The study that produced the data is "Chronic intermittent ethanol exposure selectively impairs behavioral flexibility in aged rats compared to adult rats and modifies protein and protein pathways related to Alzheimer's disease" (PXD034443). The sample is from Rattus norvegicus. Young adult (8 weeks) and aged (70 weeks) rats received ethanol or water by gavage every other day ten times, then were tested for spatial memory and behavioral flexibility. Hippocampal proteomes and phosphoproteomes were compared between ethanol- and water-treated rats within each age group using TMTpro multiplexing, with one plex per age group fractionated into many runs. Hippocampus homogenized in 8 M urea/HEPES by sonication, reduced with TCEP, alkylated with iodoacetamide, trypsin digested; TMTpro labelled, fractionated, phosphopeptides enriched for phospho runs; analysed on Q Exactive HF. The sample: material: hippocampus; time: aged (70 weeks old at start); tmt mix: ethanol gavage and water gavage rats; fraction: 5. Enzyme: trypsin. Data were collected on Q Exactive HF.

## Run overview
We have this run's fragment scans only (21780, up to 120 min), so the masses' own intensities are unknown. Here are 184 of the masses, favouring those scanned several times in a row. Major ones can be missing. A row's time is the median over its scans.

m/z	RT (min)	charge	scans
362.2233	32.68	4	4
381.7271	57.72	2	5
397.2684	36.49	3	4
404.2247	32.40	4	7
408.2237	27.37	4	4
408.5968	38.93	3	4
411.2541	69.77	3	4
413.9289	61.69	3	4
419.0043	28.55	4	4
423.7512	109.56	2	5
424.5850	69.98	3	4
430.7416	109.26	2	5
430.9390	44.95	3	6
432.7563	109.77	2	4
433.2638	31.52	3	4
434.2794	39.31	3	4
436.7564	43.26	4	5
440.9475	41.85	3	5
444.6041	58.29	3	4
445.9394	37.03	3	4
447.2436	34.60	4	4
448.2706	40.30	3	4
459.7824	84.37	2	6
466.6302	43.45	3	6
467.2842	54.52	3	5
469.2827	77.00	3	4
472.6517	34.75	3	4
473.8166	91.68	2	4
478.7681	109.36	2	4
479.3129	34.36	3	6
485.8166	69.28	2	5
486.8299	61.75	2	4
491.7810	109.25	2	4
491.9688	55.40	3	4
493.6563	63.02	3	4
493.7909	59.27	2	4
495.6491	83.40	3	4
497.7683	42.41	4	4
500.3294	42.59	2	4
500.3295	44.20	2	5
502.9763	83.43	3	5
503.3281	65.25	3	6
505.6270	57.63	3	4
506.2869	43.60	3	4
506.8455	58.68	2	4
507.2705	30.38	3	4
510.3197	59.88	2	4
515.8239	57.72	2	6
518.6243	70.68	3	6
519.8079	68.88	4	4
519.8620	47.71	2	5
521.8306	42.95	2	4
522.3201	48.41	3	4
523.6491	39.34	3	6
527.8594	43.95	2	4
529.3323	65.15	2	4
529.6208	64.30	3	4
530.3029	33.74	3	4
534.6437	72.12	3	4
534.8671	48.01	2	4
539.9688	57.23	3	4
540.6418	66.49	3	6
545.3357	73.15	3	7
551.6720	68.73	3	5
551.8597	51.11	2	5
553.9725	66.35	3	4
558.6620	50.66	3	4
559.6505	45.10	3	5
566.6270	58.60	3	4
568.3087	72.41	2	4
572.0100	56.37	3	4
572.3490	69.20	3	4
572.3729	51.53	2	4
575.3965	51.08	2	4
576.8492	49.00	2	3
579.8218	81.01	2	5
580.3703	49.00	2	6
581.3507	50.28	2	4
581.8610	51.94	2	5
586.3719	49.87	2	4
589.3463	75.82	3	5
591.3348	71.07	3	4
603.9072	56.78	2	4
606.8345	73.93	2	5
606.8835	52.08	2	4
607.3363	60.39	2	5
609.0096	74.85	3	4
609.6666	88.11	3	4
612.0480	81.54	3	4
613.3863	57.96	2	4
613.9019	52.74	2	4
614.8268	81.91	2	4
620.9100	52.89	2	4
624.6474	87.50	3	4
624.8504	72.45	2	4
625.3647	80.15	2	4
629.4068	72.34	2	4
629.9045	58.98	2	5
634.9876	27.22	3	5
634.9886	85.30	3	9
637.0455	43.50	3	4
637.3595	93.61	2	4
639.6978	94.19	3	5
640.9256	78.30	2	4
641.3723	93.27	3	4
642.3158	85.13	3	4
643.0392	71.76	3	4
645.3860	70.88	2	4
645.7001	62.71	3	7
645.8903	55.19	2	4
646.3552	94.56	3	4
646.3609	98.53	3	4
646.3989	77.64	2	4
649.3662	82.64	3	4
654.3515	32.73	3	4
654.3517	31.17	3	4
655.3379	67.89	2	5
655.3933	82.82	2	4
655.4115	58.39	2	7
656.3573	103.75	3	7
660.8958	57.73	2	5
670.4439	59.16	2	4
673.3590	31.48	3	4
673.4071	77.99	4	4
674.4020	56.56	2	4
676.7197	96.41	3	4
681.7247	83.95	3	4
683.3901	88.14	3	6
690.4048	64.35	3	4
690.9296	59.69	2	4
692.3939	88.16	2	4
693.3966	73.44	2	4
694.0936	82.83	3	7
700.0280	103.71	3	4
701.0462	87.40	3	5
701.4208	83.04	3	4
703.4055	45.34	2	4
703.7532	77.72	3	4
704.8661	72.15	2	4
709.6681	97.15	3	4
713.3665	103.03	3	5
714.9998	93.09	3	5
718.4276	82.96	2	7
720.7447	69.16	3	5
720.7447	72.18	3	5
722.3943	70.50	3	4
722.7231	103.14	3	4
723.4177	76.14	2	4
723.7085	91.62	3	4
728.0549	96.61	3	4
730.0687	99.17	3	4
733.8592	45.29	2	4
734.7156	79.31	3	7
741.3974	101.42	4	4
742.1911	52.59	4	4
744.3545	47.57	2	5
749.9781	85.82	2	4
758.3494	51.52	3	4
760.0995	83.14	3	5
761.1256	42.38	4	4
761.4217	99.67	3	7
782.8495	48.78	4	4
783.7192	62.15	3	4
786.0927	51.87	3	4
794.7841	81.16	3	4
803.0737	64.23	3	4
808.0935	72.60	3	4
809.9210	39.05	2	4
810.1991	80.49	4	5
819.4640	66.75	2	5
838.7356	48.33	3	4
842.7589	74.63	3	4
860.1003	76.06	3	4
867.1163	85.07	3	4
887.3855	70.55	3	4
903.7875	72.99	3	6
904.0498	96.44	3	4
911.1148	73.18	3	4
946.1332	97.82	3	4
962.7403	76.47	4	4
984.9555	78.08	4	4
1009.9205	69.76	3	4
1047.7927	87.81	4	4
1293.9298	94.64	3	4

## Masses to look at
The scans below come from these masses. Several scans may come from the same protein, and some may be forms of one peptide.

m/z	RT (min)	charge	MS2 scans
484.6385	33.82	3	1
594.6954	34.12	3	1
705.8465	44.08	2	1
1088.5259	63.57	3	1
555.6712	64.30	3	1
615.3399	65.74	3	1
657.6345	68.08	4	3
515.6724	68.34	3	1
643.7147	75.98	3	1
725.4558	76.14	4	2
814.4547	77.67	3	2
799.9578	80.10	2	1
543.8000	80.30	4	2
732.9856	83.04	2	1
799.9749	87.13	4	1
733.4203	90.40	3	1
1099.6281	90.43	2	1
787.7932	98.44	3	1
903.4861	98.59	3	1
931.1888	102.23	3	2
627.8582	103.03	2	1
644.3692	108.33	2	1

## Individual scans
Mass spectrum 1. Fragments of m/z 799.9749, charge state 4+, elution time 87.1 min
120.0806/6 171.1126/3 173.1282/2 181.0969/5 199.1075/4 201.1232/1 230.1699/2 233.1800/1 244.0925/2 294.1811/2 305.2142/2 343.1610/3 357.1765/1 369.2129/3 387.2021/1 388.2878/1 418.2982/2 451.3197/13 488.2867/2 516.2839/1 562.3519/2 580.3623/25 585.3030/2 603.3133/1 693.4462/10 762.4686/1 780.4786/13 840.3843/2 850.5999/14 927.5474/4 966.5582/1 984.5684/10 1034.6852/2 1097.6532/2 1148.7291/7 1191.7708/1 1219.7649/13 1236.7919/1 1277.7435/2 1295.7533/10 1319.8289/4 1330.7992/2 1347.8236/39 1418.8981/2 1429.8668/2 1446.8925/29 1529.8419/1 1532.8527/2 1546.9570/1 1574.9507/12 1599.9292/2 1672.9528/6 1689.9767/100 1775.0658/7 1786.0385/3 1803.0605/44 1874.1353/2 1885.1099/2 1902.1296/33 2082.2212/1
Possible sequences:
1. [+304.2071]-LK[+304.2071]PSNAQVQDIVPTIGFSIEK[+304.2071] - 0.99
Explained peaks: F immonium at 120.0806, int IG at 171.1126, int SI-CO at 173.1282, int PT-H2O at 181.0969, int PT at 199.1075, int SI at 201.1232, int QD at 244.0925, cleaved tag at 305.2142, int VQD at 343.1610, int QDI at 357.1765, int PTIG at 369.2129, b1 at 418.2982, y1 at 451.3197, int PTIGF at 516.2839, y2-H2O at 562.3519, y2 at 580.3623, int PTIGFS at 603.3133, y3 at 693.4462, y4-H2O at 762.4686, y4 at 780.4786, b2 at 850.5999, y5 at 927.5474, y6-H2O at 966.5582, y6 at 984.5684, b4 at 1034.6852, y7 at 1097.6532, b5 at 1148.7291, a6 at 1191.7708, b6 at 1219.7649, y9-H2O at 1277.7435, y9 at 1295.7533, a7 at 1319.8289, b7-NH3 at 1330.7992, b7 at 1347.8236, a8 at 1418.8981, b8-NH3 at 1429.8668, b8 at 1446.8925, a9 at 1546.9570, b9 at 1574.9507, b10-NH3 at 1672.9528, b10 at 1689.9767, a11 at 1775.0658, b11-NH3 at 1786.0385, b11 at 1803.0605, a12 at 1874.1353, b12-NH3 at 1885.1099, b12 at 1902.1296, b14-H2O at 2082.2212

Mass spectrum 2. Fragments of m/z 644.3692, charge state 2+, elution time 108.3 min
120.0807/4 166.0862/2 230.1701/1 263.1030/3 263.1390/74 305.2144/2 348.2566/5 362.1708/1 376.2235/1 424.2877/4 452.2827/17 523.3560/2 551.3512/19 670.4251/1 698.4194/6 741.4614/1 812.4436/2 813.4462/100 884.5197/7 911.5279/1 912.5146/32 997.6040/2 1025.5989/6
Possible sequences:
1. [+304.2071]-FVFDVLPF - 0.99
Explained peaks: F immonium at 120.0807, y1 at 166.0862, int FD at 263.1030, y2 at 263.1390, cleaved tag at 305.2144, int VFD at 362.1708, y3 at 376.2235, a1 at 424.2877, b1 at 452.2827, a2 at 523.3560, b2 at 551.3512, a3 at 670.4251, b3 at 698.4194, b4 at 813.4462, a5 at 884.5197, b5 at 912.5146, a6 at 997.6040, b6 at 1025.5989

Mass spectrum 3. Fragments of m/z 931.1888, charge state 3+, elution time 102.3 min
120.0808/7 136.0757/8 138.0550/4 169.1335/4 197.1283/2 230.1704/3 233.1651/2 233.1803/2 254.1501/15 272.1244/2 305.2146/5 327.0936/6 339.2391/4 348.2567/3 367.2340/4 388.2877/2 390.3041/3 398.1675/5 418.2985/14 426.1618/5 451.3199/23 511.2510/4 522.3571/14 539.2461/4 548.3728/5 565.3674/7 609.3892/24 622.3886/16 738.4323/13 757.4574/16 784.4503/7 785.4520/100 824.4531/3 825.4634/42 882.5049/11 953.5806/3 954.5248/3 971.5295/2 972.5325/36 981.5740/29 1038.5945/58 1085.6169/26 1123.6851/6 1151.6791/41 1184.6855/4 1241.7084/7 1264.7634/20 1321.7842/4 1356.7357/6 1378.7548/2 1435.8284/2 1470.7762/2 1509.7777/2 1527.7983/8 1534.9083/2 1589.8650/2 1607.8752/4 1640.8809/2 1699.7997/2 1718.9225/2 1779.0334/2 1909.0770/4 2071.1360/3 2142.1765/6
Possible sequences:
1. [+304.2071]-IFGYPVGIIGNN[+0.9840]GVLFSESAK[+304.2071] - 0.99
Explained peaks: F immonium at 120.0808, Y immonium at 136.0757, int PV-CO at 169.1335, int PV at 197.1283, int PVG at 254.1501, int N[+0.9840]GV at 272.1244, cleaved tag at 305.2146, int PVGI at 367.2340, a1 at 390.3041, b1 at 418.2985, y1 at 451.3199, y2 at 522.3571, b2 at 565.3674, y3 at 609.3892, b3 at 622.3886, y4 at 738.4323, a4 at 757.4574, b4 at 785.4520, y5 at 825.4634, b5 at 882.5049, a6 at 953.5806, y6-H2O at 954.5248, y6 at 972.5325, b6 at 981.5740, b7 at 1038.5945, y7 at 1085.6169, a8 at 1123.6851, b8 at 1151.6791, y8 at 1184.6855, y9 at 1241.7084, b9 at 1264.7634, b10 at 1321.7842, y10 at 1356.7357, b11 at 1435.8284, y11 at 1470.7762, y12-H2O at 1509.7777, y12 at 1527.7983, b13-H2O at 1589.8650, b13 at 1607.8752, y13 at 1640.8809

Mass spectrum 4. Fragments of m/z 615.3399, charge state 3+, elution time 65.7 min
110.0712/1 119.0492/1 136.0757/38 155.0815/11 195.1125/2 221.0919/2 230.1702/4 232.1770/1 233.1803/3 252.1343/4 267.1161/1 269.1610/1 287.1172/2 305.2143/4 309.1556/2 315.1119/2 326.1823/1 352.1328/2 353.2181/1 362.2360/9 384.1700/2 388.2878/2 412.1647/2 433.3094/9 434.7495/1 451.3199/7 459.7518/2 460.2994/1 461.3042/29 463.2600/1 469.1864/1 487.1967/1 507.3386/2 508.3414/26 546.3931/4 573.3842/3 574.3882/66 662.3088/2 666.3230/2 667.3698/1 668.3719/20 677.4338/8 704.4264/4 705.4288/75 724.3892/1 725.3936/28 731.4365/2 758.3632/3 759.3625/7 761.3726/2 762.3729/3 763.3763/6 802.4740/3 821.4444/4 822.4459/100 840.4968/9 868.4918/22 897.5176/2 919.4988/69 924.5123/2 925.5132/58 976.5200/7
Possible sequences:
1. [+304.2071]-GVLMYGPPGC[+57.0215]GK[+304.2071] - 0.99
Explained peaks: Y immonium at 136.0757, int GP at 155.0815, int PP at 195.1125, int YG at 221.0919, int GPP at 252.1343, cleaved tag at 305.2143, int GPPG at 309.1556, int PGC[+57.0215] at 315.1119, int MYG at 352.1328, b1 at 362.2360, int PPGC[+57.0215] at 412.1647, a2 at 433.3094, y1 at 451.3199, b2 at 461.3042, int PPGC[+57.0215]G at 469.1864, y2 at 508.3414, a3 at 546.3931, b3 at 574.3882, y3 at 668.3719, a4 at 677.4338, b4 at 705.4288, y4 at 725.3936, y5 at 822.4459, a5 at 840.4968, b5 at 868.4918, a6 at 897.5176, y6 at 919.4988, b6 at 925.5132, y7 at 976.5200

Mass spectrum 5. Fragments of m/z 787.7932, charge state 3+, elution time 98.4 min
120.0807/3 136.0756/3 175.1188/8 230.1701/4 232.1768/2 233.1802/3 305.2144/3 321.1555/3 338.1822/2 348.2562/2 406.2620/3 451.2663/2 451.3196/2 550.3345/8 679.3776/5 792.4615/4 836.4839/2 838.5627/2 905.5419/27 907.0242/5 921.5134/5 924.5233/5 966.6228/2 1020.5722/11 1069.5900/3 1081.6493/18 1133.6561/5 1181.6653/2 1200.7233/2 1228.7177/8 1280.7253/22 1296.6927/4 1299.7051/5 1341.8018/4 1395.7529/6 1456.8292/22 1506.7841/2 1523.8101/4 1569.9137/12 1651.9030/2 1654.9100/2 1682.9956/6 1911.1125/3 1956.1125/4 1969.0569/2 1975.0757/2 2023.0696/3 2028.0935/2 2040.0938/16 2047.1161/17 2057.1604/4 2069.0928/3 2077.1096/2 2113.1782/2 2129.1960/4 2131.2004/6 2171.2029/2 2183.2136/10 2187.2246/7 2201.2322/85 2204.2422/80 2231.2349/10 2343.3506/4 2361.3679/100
Possible sequences:
1. [+304.2071]-TK[+304.2071]QDFIDLIEVIYR - 0.99
Explained peaks: F immonium at 120.0807, Y immonium at 136.0756, y1 at 175.1188, cleaved tag at 305.2144, y2-NH3 at 321.1555, y2 at 338.1822, b1 at 406.2620, y3 at 451.2663, y4 at 550.3345, y5 at 679.3776, y6 at 792.4615, b2 at 838.5627, y7 at 905.5419, b3 at 966.6228, y8 at 1020.5722, b4 at 1081.6493, y9 at 1133.6561, a5 at 1200.7233, b5 at 1228.7177, y10 at 1280.7253, b6 at 1341.8018, y11 at 1395.7529, b7 at 1456.8292, y12-NH3 at 1506.7841, y12 at 1523.8101, b8 at 1569.9137, b9 at 1682.9956, b11 at 1911.1125, y13 at 1956.1125, precursor at 2361.3679

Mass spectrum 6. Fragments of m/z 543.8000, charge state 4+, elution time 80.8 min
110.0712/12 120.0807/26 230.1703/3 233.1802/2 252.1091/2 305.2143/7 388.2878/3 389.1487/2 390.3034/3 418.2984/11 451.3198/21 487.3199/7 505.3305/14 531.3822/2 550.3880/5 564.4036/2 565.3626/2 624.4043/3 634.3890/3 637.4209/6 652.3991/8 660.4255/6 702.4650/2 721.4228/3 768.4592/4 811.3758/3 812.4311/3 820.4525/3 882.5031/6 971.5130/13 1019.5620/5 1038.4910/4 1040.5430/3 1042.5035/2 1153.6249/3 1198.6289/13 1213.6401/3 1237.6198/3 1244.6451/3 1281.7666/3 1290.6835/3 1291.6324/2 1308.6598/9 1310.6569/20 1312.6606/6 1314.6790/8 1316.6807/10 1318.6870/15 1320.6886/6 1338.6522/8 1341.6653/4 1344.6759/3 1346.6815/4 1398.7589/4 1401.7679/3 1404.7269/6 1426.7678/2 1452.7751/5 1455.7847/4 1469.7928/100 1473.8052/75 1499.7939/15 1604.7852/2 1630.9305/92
Possible sequences:
1. [+304.2071]-ISFC[+57.0215]LDIHNMSVK[+304.2071] - 0.99
Explained peaks: H immonium at 110.0712, F immonium at 120.0807, cleaved tag at 305.2143, int C[+57.0215]LD at 389.1487, a1 at 390.3034, b1 at 418.2984, y1 at 451.3198, b2-H2O at 487.3199, b2 at 505.3305, y2 at 550.3880, a3 at 624.4043, b3-H2O at 634.3890, y3 at 637.4209, b3 at 652.3991, y4 at 768.4592, b4 at 812.4311, y5 at 882.5031, y6 at 1019.5620, b6 at 1040.5430, b7 at 1153.6249, b8 at 1290.6835, b9 at 1404.7269, b11-H2O at 1604.7852

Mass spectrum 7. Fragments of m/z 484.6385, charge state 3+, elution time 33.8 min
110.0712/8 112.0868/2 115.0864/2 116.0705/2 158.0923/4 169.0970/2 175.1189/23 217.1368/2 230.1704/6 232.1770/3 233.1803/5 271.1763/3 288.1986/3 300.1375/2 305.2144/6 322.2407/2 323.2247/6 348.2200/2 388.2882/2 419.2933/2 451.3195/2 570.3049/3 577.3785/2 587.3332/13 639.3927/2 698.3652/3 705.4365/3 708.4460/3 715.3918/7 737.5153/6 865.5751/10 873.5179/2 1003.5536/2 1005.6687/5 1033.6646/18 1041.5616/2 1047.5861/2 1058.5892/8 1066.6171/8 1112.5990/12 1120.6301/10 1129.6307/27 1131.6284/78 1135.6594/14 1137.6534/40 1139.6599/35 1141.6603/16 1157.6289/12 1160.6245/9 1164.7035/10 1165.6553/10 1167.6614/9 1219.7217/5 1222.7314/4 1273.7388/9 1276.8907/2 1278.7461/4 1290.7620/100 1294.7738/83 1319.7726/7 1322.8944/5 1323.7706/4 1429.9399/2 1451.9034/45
Possible sequences:
1. [+304.2071]-K[+304.2071]QPAMLR - 0.90
Explained peaks: R-NH3 immonium at 112.0868, y1-NH3 at 158.0923, y1 at 175.1189, y2-NH3 at 271.1763, cleaved tag at 305.2144, y5-NH3 at 570.3049, y5 at 587.3332, b6 2+ at 639.3927, y6-NH3 at 698.3652, y6 at 715.3918, b1 at 737.5153, b2 at 865.5751, a4 at 1005.6687, b4 at 1033.6646, b5 at 1164.7035, precursor at 1451.9034

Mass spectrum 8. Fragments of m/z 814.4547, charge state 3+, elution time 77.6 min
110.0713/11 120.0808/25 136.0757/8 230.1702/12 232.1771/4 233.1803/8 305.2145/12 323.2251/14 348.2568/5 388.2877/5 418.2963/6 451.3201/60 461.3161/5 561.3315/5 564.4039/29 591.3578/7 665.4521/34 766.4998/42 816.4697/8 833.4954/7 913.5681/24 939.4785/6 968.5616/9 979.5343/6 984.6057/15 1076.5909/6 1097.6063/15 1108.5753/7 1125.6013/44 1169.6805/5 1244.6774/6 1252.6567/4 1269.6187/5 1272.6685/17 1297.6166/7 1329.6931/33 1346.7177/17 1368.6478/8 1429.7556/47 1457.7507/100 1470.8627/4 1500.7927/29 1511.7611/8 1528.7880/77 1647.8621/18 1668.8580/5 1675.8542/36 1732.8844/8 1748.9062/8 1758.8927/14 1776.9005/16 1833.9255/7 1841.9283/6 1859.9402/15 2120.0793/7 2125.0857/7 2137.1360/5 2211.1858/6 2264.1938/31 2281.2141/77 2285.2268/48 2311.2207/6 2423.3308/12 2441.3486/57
Possible sequences:
1. [+304.2071]-RFPQYEFGQAFTTLK[+304.2071] - 0.99
Explained peaks: F immonium at 120.0808, Y immonium at 136.0757, cleaved tag at 305.2145, y1 at 451.3201, b1 at 461.3161, y2 at 564.4039, b2-NH3 at 591.3578, y3 at 665.4521, y4 at 766.4998, b4-NH3 at 816.4697, b4 at 833.4954, y5 at 913.5681, b13 2+ at 939.4785, b5-NH3 at 979.5343, y6 at 984.6057, a6 at 1097.6063, b6-NH3 at 1108.5753, b6 at 1125.6013, y8 at 1169.6805, a7 at 1244.6774, b7 at 1272.6685, b8 at 1329.6931, a9 at 1429.7556, b9 at 1457.7507, a10 at 1500.7927, b10-NH3 at 1511.7611, b10 at 1528.7880, a11 at 1647.8621, b11 at 1675.8542, a12 at 1748.9062, b12-H2O at 1758.8927, b12 at 1776.9005, b13-H2O at 1859.9402, precursor at 2441.3486

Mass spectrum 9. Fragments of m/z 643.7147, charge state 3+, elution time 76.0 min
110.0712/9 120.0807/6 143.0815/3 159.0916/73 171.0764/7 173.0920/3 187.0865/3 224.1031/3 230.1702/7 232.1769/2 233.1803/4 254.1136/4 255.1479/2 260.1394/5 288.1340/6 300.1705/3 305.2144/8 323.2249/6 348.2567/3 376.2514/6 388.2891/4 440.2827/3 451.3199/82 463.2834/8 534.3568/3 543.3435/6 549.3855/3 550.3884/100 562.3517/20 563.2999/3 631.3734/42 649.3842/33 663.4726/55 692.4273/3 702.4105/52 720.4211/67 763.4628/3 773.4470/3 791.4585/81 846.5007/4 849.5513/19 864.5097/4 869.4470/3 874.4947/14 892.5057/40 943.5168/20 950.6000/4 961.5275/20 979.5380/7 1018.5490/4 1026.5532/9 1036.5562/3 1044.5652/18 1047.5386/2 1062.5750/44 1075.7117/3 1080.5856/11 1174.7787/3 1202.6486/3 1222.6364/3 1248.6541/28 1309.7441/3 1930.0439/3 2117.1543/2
Possible sequences:
1. [+304.2071]-ASVSAATSTWLVK[+304.2071] - 0.99
Explained peaks: int AA at 143.0815, W immonium at 159.0916, int AT at 173.0920, int TW-CO at 260.1394, int TW at 288.1340, int WL at 300.1705, cleaved tag at 305.2144, a1 at 348.2567, b1 at 376.2514, y1 at 451.3199, b2 at 463.2834, a3 at 534.3568, y2 at 550.3884, b3 at 562.3517, b4-H2O at 631.3734, b4 at 649.3842, y3 at 663.4726, a5 at 692.4273, b5-H2O at 702.4105, b5 at 720.4211, a6 at 763.4628, b6-H2O at 773.4470, b6 at 791.4585, y4 at 849.5513, a7 at 864.5097, b7-H2O at 874.4947, b7 at 892.5057, y5 at 950.6000, b8-H2O at 961.5275, b8 at 979.5380, b9-H2O at 1062.5750, b9 at 1080.5856, b10-H2O at 1248.6541

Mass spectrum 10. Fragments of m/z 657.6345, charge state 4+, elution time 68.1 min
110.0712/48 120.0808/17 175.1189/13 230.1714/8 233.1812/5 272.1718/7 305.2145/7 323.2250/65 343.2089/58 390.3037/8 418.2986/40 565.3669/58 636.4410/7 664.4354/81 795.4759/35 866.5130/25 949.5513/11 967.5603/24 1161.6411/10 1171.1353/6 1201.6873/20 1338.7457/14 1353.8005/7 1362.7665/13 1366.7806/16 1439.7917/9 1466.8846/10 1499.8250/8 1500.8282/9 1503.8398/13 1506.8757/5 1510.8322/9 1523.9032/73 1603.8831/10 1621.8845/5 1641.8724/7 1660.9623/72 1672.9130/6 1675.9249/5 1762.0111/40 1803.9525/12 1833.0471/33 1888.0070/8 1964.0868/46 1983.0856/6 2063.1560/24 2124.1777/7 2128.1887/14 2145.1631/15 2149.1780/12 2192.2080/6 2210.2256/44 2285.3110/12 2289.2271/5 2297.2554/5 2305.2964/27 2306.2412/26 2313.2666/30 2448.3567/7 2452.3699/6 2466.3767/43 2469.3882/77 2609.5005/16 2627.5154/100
Possible sequences: none found

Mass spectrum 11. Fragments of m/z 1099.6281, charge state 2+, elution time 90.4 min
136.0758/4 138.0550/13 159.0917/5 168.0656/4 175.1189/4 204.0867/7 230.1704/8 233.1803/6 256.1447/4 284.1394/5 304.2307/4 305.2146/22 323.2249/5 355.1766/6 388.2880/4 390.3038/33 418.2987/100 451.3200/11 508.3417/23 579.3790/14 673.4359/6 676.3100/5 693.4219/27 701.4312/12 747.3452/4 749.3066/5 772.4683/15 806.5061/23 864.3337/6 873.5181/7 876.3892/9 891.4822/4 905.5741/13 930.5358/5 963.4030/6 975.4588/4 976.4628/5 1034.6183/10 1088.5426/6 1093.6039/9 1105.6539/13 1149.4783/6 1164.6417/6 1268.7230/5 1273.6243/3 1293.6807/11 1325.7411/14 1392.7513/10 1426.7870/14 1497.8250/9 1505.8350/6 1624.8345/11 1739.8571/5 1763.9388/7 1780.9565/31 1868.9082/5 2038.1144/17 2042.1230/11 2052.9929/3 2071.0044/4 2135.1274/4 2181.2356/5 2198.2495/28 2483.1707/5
Possible sequences:
1. [+304.2071]-LPWATGYAEVINAGK[+304.2071] - 0.99
Explained peaks: Y immonium at 136.0758, W immonium at 159.0917, int PW-CO at 256.1447, int PW at 284.1394, cleaved tag at 305.2146, int PWA at 355.1766, a1 at 390.3038, b1 at 418.2987, y1 at 451.3200, y2 at 508.3417, y3 at 579.3790, a3 at 673.4359, int PWATGY at 676.3100, y4 at 693.4219, b3 at 701.4312, b4 at 772.4683, y5 at 806.5061, b5 at 873.5181, y6 at 905.5741, b6 at 930.5358, y7 at 1034.6183, b7 at 1093.6039, y8 at 1105.6539, b8 at 1164.6417, y9 at 1268.7230, b9 at 1293.6807, y10 at 1325.7411, b10 at 1392.7513, y11 at 1426.7870, y12 at 1497.8250, b11 at 1505.8350, y14-NH3 at 1763.9388, y14 at 1780.9565, precursor at 2198.2495

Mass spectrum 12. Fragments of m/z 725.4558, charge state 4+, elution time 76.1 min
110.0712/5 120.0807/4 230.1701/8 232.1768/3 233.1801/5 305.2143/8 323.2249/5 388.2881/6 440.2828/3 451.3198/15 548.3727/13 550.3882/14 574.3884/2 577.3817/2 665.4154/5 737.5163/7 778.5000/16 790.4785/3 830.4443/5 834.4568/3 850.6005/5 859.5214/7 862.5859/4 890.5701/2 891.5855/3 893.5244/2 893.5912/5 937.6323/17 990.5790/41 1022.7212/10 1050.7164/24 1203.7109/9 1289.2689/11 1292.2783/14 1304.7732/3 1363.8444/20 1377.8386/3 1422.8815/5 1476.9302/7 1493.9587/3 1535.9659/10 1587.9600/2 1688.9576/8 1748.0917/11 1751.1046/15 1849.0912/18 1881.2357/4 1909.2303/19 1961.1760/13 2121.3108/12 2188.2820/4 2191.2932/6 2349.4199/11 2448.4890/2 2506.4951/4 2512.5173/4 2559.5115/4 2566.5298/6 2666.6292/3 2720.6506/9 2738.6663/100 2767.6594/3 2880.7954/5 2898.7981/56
Possible sequences:
1. [+304.2071]-K[+304.2071]LSLPTDLK[+304.2071]PDLDVK[+304.2071] - 0.99
Explained peaks: cleaved tag at 305.2143, y1 at 451.3198, y2 at 550.3882, b5 2+ at 574.3884, y3 at 665.4154, b1 at 737.5163, y4 at 778.5000, b2 at 850.6005, int PTDLK[+304.2071] at 859.5214, y5 at 893.5244, b3 at 937.6323, y6 at 990.5790, a4 at 1022.7212, b4 at 1050.7164, b7 at 1363.8444, y7 at 1422.8815, b8 at 1476.9302, y8 at 1535.9659, y11 at 1849.0912, a9 at 1881.2357, b9 at 1909.2303, b11 at 2121.3108, b13 at 2349.4199, b14 at 2448.4890, precursor at 2898.7981

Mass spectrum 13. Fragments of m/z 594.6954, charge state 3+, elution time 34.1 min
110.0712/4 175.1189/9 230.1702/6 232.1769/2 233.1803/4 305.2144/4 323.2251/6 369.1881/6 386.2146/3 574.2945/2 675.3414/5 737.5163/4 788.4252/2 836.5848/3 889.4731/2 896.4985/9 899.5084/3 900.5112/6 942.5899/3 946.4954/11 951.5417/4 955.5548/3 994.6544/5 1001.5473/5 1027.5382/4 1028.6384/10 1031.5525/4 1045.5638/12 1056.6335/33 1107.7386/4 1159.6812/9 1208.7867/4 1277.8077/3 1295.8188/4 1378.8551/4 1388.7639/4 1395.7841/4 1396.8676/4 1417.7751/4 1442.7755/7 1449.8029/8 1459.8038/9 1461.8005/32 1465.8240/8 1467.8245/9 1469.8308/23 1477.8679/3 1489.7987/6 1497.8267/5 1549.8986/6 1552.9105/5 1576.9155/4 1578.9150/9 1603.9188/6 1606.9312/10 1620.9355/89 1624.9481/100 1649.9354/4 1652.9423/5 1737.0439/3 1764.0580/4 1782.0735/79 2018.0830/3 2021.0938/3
Possible sequences:
1. [+304.2071]-K[+304.2071]VGTITSTPNR - 0.90
Explained peaks: y1 at 175.1189, cleaved tag at 305.2144, y3-NH3 at 369.1881, y3 at 386.2146, y5 at 574.2945, y6 at 675.3414, b1 at 737.5163, y7 at 788.4252, b2 at 836.5848, y8 at 889.4731, y9 at 946.4954, b4 at 994.6544, y10 at 1045.5638, b5 at 1107.7386, b6 at 1208.7867, b7-H2O at 1277.8077, b7 at 1295.8188, b8-H2O at 1378.8551, b8 at 1396.8676, precursor at 1782.0735

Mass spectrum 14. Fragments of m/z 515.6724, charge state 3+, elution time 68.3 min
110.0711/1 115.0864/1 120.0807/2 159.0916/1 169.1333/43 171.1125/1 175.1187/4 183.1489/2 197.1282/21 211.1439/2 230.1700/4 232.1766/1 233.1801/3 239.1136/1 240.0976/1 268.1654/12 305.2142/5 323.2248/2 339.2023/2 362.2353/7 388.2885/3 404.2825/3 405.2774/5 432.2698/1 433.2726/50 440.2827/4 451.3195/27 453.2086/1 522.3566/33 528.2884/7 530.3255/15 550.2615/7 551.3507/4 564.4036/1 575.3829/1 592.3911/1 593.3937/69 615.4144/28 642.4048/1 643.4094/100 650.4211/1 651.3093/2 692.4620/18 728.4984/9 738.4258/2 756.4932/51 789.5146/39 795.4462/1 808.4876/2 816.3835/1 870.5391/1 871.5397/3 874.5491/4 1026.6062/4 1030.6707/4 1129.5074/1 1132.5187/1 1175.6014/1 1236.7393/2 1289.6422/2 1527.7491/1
Possible sequences:
1. [+304.2071]-GAPIIPVAAK[+304.2071] - 0.99
Explained peaks: int PV-CO at 169.1333, int VA at 171.1125, int PI-CO at 183.1489, int PV at 197.1282, int PI at 211.1439, int PVA at 268.1654, cleaved tag at 305.2142, int PVAA at 339.2023, b1 at 362.2353, a2 at 405.2774, b2 at 433.2726, y1 at 451.3195, y2 at 522.3566, b3 at 530.3255, y3-H2O at 575.3829, y9 2+ at 592.3911, y3 at 593.3937, a4 at 615.4144, b4 at 643.4094, y4 at 692.4620, a5 at 728.4984, b5 at 756.4932, y5 at 789.5146

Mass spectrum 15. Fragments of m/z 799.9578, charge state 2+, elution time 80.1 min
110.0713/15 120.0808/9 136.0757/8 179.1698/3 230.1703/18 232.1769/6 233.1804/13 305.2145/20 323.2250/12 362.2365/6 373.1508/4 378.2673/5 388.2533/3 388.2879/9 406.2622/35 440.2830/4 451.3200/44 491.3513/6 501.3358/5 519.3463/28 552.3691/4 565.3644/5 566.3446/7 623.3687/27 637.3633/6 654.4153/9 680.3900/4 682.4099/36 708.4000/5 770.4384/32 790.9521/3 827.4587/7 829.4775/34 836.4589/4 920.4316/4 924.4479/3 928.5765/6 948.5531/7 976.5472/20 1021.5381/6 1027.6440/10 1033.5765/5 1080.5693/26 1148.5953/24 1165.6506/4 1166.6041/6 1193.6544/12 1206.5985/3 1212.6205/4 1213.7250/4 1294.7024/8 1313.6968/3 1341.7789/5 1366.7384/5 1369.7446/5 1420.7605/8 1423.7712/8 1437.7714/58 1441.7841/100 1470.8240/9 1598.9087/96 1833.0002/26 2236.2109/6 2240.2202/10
Possible sequences:
1. [+304.2071]-TIYFFGDK[+304.2071] - 0.99
Explained peaks: F immonium at 120.0808, Y immonium at 136.0757, cleaved tag at 305.2145, a1 at 378.2673, b1 at 406.2622, y1 at 451.3200, a2 at 491.3513, b2-H2O at 501.3358, b2 at 519.3463, y2 at 566.3446, y3 at 623.3687, a3 at 654.4153, b3 at 682.4099, y4 at 770.4384, precursor-H2O 2+ at 790.9521, b4 at 829.4775, a5 at 948.5531, b5 at 976.5472, b6 at 1033.5765, y6 at 1080.5693, b7 at 1148.5953, y7 at 1193.6544, precursor at 1598.9087

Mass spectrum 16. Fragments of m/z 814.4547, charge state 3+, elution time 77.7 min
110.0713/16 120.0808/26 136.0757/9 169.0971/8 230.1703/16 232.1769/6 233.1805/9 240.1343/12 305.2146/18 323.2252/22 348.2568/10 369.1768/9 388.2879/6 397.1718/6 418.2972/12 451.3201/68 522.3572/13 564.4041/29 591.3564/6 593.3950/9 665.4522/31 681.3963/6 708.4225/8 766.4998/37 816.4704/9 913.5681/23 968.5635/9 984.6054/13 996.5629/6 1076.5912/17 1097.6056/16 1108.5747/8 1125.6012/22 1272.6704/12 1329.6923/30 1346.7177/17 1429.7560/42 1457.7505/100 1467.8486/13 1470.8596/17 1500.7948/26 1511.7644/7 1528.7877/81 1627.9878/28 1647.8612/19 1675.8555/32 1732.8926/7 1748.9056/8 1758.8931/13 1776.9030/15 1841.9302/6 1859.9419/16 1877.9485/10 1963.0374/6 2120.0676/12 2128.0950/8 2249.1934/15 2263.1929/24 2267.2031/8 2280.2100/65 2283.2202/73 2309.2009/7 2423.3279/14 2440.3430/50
Same precursor as scan 8 and at about the same time. Shared peaks include scan 8's b11, b12, y1, y2, y3, y4, y5 and y6.
Possible sequences:
1. [+304.2071]-RFPQYEFGQAFTTLK[+304.2071] - 0.99
Explained peaks: F immonium at 120.0808, Y immonium at 136.0757, cleaved tag at 305.2146, y1 at 451.3201, y2 at 564.4041, b2-NH3 at 591.3564, y3 at 665.4522, y4 at 766.4998, b4-NH3 at 816.4704, y5 at 913.5681, a5 at 968.5635, y6 at 984.6054, b5 at 996.5629, a6 at 1097.6056, b6-NH3 at 1108.5747, b6 at 1125.6012, b7 at 1272.6704, b8 at 1329.6923, a9 at 1429.7560, b9 at 1457.7505, a10 at 1500.7948, b10-NH3 at 1511.7644, b10 at 1528.7877, a11 at 1647.8612, b11 at 1675.8555, a12 at 1748.9056, b12-H2O at 1758.8931, b12 at 1776.9030, b13-H2O at 1859.9419, b13 at 1877.9485, y14-H2O at 1963.0374

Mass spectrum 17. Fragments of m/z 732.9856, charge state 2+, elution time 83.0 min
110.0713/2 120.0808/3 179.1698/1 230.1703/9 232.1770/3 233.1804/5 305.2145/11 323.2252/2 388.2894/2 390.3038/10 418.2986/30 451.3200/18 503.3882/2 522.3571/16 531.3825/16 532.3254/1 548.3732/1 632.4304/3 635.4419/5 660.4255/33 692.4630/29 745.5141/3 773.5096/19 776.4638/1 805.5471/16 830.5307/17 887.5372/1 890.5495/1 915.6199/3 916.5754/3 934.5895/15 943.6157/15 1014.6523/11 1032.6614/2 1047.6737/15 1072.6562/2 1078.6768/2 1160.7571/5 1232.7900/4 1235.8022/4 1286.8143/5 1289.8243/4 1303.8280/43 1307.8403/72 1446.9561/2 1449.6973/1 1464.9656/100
Possible sequences:
1. [+304.2071]-LIEIGLAK[+304.2071] - 0.99
Explained peaks: cleaved tag at 305.2145, a1 at 390.3038, b1 at 418.2986, y1 at 451.3200, a2 at 503.3882, y2 at 522.3571, b2 at 531.3825, a3 at 632.4304, y3 at 635.4419, b3 at 660.4255, y4 at 692.4630, a4 at 745.5141, b4 at 773.5096, y5 at 805.5471, b5 at 830.5307, a6 at 915.6199, y6-H2O at 916.5754, y6 at 934.5895, b6 at 943.6157, b7 at 1014.6523, y7 at 1047.6737, precursor at 1464.9656

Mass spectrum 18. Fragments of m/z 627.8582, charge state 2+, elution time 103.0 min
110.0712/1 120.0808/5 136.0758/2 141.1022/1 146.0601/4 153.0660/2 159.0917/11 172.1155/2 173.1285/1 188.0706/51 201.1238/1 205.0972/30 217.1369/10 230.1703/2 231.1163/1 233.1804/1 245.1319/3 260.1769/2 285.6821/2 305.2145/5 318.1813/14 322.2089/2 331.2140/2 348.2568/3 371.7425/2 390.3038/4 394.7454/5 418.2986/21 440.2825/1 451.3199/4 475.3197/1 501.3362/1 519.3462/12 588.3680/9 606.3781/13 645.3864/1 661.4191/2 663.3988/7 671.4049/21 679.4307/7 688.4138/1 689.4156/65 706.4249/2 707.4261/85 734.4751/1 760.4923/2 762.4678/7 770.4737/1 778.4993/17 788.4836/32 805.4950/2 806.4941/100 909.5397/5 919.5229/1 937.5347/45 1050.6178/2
Possible sequences:
1. [+304.2071]-LTSTVMLW - 0.99
Explained peaks: W immonium at 159.0917, int TV-CO at 173.1285, int TV at 201.1238, y1 at 205.0972, int ML-CO at 217.1369, int VM at 231.1163, int ML at 245.1319, cleaved tag at 305.2145, y2 at 318.1813, a1 at 390.3038, b1 at 418.2986, b2-H2O at 501.3362, b2 at 519.3462, b3-H2O at 588.3680, b3 at 606.3781, a4 at 679.4307, b4-H2O at 689.4156, b4 at 707.4261, a5 at 778.4993, b5-H2O at 788.4836, b5 at 806.4941, a6 at 909.5397, b6-H2O at 919.5229, b6 at 937.5347, b7 at 1050.6178

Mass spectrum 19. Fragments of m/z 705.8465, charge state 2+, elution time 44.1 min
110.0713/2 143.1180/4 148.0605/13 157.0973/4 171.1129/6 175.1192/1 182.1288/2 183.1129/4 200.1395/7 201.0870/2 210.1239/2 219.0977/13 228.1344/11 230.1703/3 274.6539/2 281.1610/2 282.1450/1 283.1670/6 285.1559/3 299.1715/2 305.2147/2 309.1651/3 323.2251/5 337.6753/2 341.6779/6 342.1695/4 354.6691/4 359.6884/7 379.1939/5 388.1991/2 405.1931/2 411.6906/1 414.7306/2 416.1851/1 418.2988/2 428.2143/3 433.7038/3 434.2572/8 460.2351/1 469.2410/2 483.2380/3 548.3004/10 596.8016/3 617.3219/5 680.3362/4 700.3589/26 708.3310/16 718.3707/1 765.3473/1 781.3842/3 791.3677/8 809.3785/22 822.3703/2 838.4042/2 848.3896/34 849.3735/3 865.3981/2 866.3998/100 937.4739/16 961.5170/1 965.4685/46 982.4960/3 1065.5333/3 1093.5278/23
Possible sequences:
1. [+304.2071]-ENC[+57.0215]TGVQVAE - 0.99
Explained peaks: int VA-CO at 143.1180, y1 at 148.0605, int GV at 157.0973, int VA at 171.1129, int VQ-CO at 200.1395, y2-H2O at 201.0870, y2 at 219.0977, int VQ at 228.1344, int GVQ at 285.1559, int QVA at 299.1715, cleaved tag at 305.2147, y4-H2O at 428.2143, b1 at 434.2572, b2 at 548.3004, a3 at 680.3362, b3 at 708.3310, a4 at 781.3842, b4-H2O at 791.3677, b4 at 809.3785, a5 at 838.4042, b5-H2O at 848.3896, b5-NH3 at 849.3735, b5 at 866.3998, a6 at 937.4739, b6 at 965.4685, a7 at 1065.5333, b7 at 1093.5278

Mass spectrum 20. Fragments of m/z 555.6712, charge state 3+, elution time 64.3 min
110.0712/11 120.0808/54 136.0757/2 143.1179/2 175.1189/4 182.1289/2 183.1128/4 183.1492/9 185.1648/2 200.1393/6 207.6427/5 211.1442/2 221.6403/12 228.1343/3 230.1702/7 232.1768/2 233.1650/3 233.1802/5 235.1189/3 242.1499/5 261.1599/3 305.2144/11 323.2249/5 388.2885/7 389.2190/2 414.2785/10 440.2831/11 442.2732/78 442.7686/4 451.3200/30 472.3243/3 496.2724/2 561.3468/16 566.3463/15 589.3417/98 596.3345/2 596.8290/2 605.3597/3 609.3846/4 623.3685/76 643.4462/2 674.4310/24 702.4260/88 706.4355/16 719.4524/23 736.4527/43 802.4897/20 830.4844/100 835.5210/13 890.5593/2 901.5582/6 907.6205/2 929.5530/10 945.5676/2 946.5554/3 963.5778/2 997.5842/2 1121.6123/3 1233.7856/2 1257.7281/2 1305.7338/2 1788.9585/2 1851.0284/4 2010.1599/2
Possible sequences:
1. [+304.2071]-HFLQVLGDK[+304.2071] - 0.99
Explained peaks: H immonium at 110.0712, F immonium at 120.0808, int QV-CO at 200.1393, b1 2+ at 221.6403, int QV at 228.1343, int FL-CO at 233.1650, int LQ at 242.1499, int FL at 261.1599, cleaved tag at 305.2144, int FLQ at 389.2190, a1 at 414.2785, b1 at 442.2732, y1 at 451.3200, a2 at 561.3468, y2 at 566.3463, b2 at 589.3417, y3-H2O at 605.3597, y3 at 623.3685, a3 at 674.4310, b3 at 702.4260, y4 at 736.4527, a4 at 802.4897, b4 at 830.4844, y5 at 835.5210, a5 at 901.5582, b5 at 929.5530, y6-H2O at 945.5676, y6-NH3 at 946.5554, y6 at 963.5778

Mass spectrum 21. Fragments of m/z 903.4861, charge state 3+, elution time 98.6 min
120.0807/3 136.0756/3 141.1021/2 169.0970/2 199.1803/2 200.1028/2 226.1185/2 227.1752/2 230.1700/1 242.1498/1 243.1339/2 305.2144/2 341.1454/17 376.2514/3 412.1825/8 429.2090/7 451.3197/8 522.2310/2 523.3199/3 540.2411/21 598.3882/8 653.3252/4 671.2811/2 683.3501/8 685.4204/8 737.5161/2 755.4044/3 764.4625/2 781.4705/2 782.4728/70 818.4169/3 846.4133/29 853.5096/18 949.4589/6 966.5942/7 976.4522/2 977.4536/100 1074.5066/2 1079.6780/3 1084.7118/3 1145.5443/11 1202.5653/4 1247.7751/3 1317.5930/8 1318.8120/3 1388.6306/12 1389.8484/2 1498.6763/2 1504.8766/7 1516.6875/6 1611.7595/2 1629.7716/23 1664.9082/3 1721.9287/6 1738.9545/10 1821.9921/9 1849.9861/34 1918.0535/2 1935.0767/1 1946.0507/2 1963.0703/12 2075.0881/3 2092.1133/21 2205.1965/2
Possible sequences:
1. [+304.2071]-AFC[+57.0215]YMPAGDAQLLLAPSFK[+304.2071] - 0.99
Explained peaks: F immonium at 120.0807, Y immonium at 136.0756, int PA-CO at 141.1021, int PA at 169.0970, int LL-CO at 199.1803, int AQ at 200.1028, int PAG at 226.1185, int LL at 227.1752, int QL at 242.1498, cleaved tag at 305.2144, int PAGD at 341.1454, b1 at 376.2514, int PAGDA at 412.1825, y1 at 451.3197, b2 at 523.3199, int PAGDAQ at 540.2411, y2 at 598.3882, b3 at 683.3501, y3 at 685.4204, y4-H2O at 764.4625, y4 at 782.4728, a4 at 818.4169, b4 at 846.4133, y5 at 853.5096, a5 at 949.4589, y6 at 966.5942, b5 at 977.4536, b6 at 1074.5066, y7 at 1079.6780, b7 at 1145.5443, b8 at 1202.5653, b9 at 1317.5930, b10 at 1388.6306, b11-H2O at 1498.6763, b11 at 1516.6875, b12-H2O at 1611.7595, b12 at 1629.7716

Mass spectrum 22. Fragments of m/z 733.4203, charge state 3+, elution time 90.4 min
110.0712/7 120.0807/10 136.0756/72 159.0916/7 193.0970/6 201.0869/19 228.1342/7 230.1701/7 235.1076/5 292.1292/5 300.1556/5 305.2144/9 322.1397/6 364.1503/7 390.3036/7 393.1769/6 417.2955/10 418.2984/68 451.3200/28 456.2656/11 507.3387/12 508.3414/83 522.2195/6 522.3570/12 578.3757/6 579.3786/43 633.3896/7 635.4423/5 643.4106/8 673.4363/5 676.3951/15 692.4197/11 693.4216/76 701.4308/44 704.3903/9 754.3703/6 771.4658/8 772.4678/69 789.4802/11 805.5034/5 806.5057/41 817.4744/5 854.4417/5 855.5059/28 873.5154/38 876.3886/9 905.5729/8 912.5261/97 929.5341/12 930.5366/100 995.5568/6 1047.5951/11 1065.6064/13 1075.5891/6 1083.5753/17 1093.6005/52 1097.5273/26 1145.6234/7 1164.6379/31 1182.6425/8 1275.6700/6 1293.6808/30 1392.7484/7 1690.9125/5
Same neutral mass as scan 11, at another charge and at about the same time. Shared peaks include scan 11's b9, b10, y1, y2, y3, y4, y5 and y6.
Possible sequences:
1. [+304.2071]-LPWATGYAEVINAGK[+304.2071] - 0.99
Explained peaks: Y immonium at 136.0756, W immonium at 159.0916, int AE at 201.0869, int IN at 228.1342, int YA at 235.1076, int GYA at 292.1292, int AEV at 300.1556, cleaved tag at 305.2144, int TGY at 322.1397, int YAE at 364.1503, a1 at 390.3036, int ATGY at 393.1769, b1 at 418.2984, y1 at 451.3200, y2 at 508.3414, y3 at 579.3786, a3 at 673.4363, y4-NH3 at 676.3951, y4 at 693.4216, b3 at 701.4308, b4 at 772.4678, y5-NH3 at 789.4802, y5 at 806.5057, b5-H2O at 855.5059, b5 at 873.5154, y6 at 905.5729, b6-H2O at 912.5261, b6 at 930.5366, a7 at 1065.6064, b7-H2O at 1075.5891, b7 at 1093.6005, b8 at 1164.6379, b9-H2O at 1275.6700, b9 at 1293.6808, b10 at 1392.7484, b13 at 1690.9125

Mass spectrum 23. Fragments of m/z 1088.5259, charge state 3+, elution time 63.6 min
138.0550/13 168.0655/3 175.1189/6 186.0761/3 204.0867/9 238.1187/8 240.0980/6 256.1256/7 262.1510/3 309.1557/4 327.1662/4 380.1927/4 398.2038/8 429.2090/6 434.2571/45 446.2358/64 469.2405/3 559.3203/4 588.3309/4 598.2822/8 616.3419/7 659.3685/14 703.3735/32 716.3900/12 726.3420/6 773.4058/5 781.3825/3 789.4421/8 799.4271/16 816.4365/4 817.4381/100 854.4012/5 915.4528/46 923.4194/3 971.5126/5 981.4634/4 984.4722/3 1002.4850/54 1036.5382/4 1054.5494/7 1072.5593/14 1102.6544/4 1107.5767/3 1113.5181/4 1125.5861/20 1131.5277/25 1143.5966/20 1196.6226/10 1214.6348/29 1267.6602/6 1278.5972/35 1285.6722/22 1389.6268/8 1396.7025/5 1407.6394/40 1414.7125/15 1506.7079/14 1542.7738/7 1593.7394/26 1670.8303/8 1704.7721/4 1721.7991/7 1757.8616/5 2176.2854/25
Possible sequences:
1. [+304.2071]-EPGAGTPGTAAAEQQSVEFESPDSGLPSSR - 0.99
Explained peaks: y1 at 175.1189, y2 at 262.1510, int AGTP at 327.1662, int PGTAA at 398.2038, y4-NH3 at 429.2090, b1 at 434.2571, y4 at 446.2358, int PGTAAA at 469.2405, y5 at 559.3203, b3 at 588.3309, y6 at 616.3419, b4 at 659.3685, y7 at 703.3735, b5 at 716.3900, a6 at 789.4421, b6-H2O at 799.4271, b6 at 817.4381, y9 at 915.4528, b8 at 971.5126, y10-H2O at 984.4722, y10 at 1002.4850, b9-H2O at 1054.5494, b9 at 1072.5593, y11-H2O at 1113.5181, b10-H2O at 1125.5861, y11 at 1131.5277, b10 at 1143.5966, b11-H2O at 1196.6226, b11 at 1214.6348, b12-H2O at 1267.6602, y12 at 1278.5972, b12 at 1285.6722, y13-H2O at 1389.6268, b13-H2O at 1396.7025, y13 at 1407.6394, b13 at 1414.7125, y14 at 1506.7079, b14 at 1542.7738, y15 at 1593.7394, b15 at 1670.8303, y16-NH3 at 1704.7721, y16 at 1721.7991, b16 at 1757.8616

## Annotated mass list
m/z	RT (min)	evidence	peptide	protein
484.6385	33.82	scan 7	[+304.2071]-K[+304.2071]QPAMLR	Csmd2
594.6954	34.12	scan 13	[+304.2071]-K[+304.2071]VGTITSTPNR	Ppm1h
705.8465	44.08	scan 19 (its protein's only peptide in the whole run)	[+304.2071]-ENC[+57.0215]TGVQVAE	Scn1b (rests on one peptide)
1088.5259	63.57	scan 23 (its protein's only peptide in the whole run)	[+304.2071]-EPGAGTPGTAAAEQQSVEFESPDSGLPSSR	Sgsm2 (rests on one peptide)
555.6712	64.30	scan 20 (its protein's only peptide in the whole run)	[+304.2071]-HFLQVLGDK[+304.2071]	Map1s (rests on one peptide)
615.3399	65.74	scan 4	[+304.2071]-GVLMYGPPGC[+57.0215]GK[+304.2071]	Psmc4
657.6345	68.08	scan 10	unassigned	-
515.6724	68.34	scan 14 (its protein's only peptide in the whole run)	[+304.2071]-GAPIIPVAAK[+304.2071]	Eefsec (rests on one peptide)
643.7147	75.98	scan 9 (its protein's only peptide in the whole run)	[+304.2071]-ASVSAATSTWLVK[+304.2071]	Rusf1 (rests on one peptide)
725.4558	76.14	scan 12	[+304.2071]-K[+304.2071]LSLPTDLK[+304.2071]PDLDVK[+304.2071]	Stxbp5
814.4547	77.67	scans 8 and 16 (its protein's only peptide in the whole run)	[+304.2071]-RFPQYEFGQAFTTLK[+304.2071]	Ddo (rests on one peptide)
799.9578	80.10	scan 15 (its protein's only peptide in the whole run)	[+304.2071]-TIYFFGDK[+304.2071]	Pmm2 (rests on one peptide)
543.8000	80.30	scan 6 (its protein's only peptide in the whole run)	[+304.2071]-ISFC[+57.0215]LDIHNMSVK[+304.2071]	Psmd3 (rests on one peptide)
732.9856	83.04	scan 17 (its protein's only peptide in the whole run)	[+304.2071]-LIEIGLAK[+304.2071]	Eif1 (rests on one peptide)
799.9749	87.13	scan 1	[+304.2071]-LK[+304.2071]PSNAQVQDIVPTIGFSIEK[+304.2071]	Arl6
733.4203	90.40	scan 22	[+304.2071]-LPWATGYAEVINAGK[+304.2071]	Ppm1h
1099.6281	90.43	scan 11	[+304.2071]-LPWATGYAEVINAGK[+304.2071]	Ppm1h
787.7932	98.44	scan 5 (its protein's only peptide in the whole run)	[+304.2071]-TK[+304.2071]QDFIDLIEVIYR	Txnl4b (rests on one peptide)
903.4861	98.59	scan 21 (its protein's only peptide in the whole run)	[+304.2071]-AFC[+57.0215]YMPAGDAQLLLAPSFK[+304.2071]	Lgi3 (rests on one peptide)
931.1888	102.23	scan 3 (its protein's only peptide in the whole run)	[+304.2071]-IFGYPVGIIGNN[+0.9840]GVLFSESAK[+304.2071]	Mccc2 (rests on one peptide)
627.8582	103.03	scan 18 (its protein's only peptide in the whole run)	[+304.2071]-LTSTVMLW	Capzb (rests on one peptide)
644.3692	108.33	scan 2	[+304.2071]-FVFDVLPF	Uap1l1

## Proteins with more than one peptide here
- Scans 11, 13 and 22: 2 peptides of Protein phosphatase 1H (Ppm1h, Q5M821). These scans cover residues 74-88 and 106-116 of its 513 residues.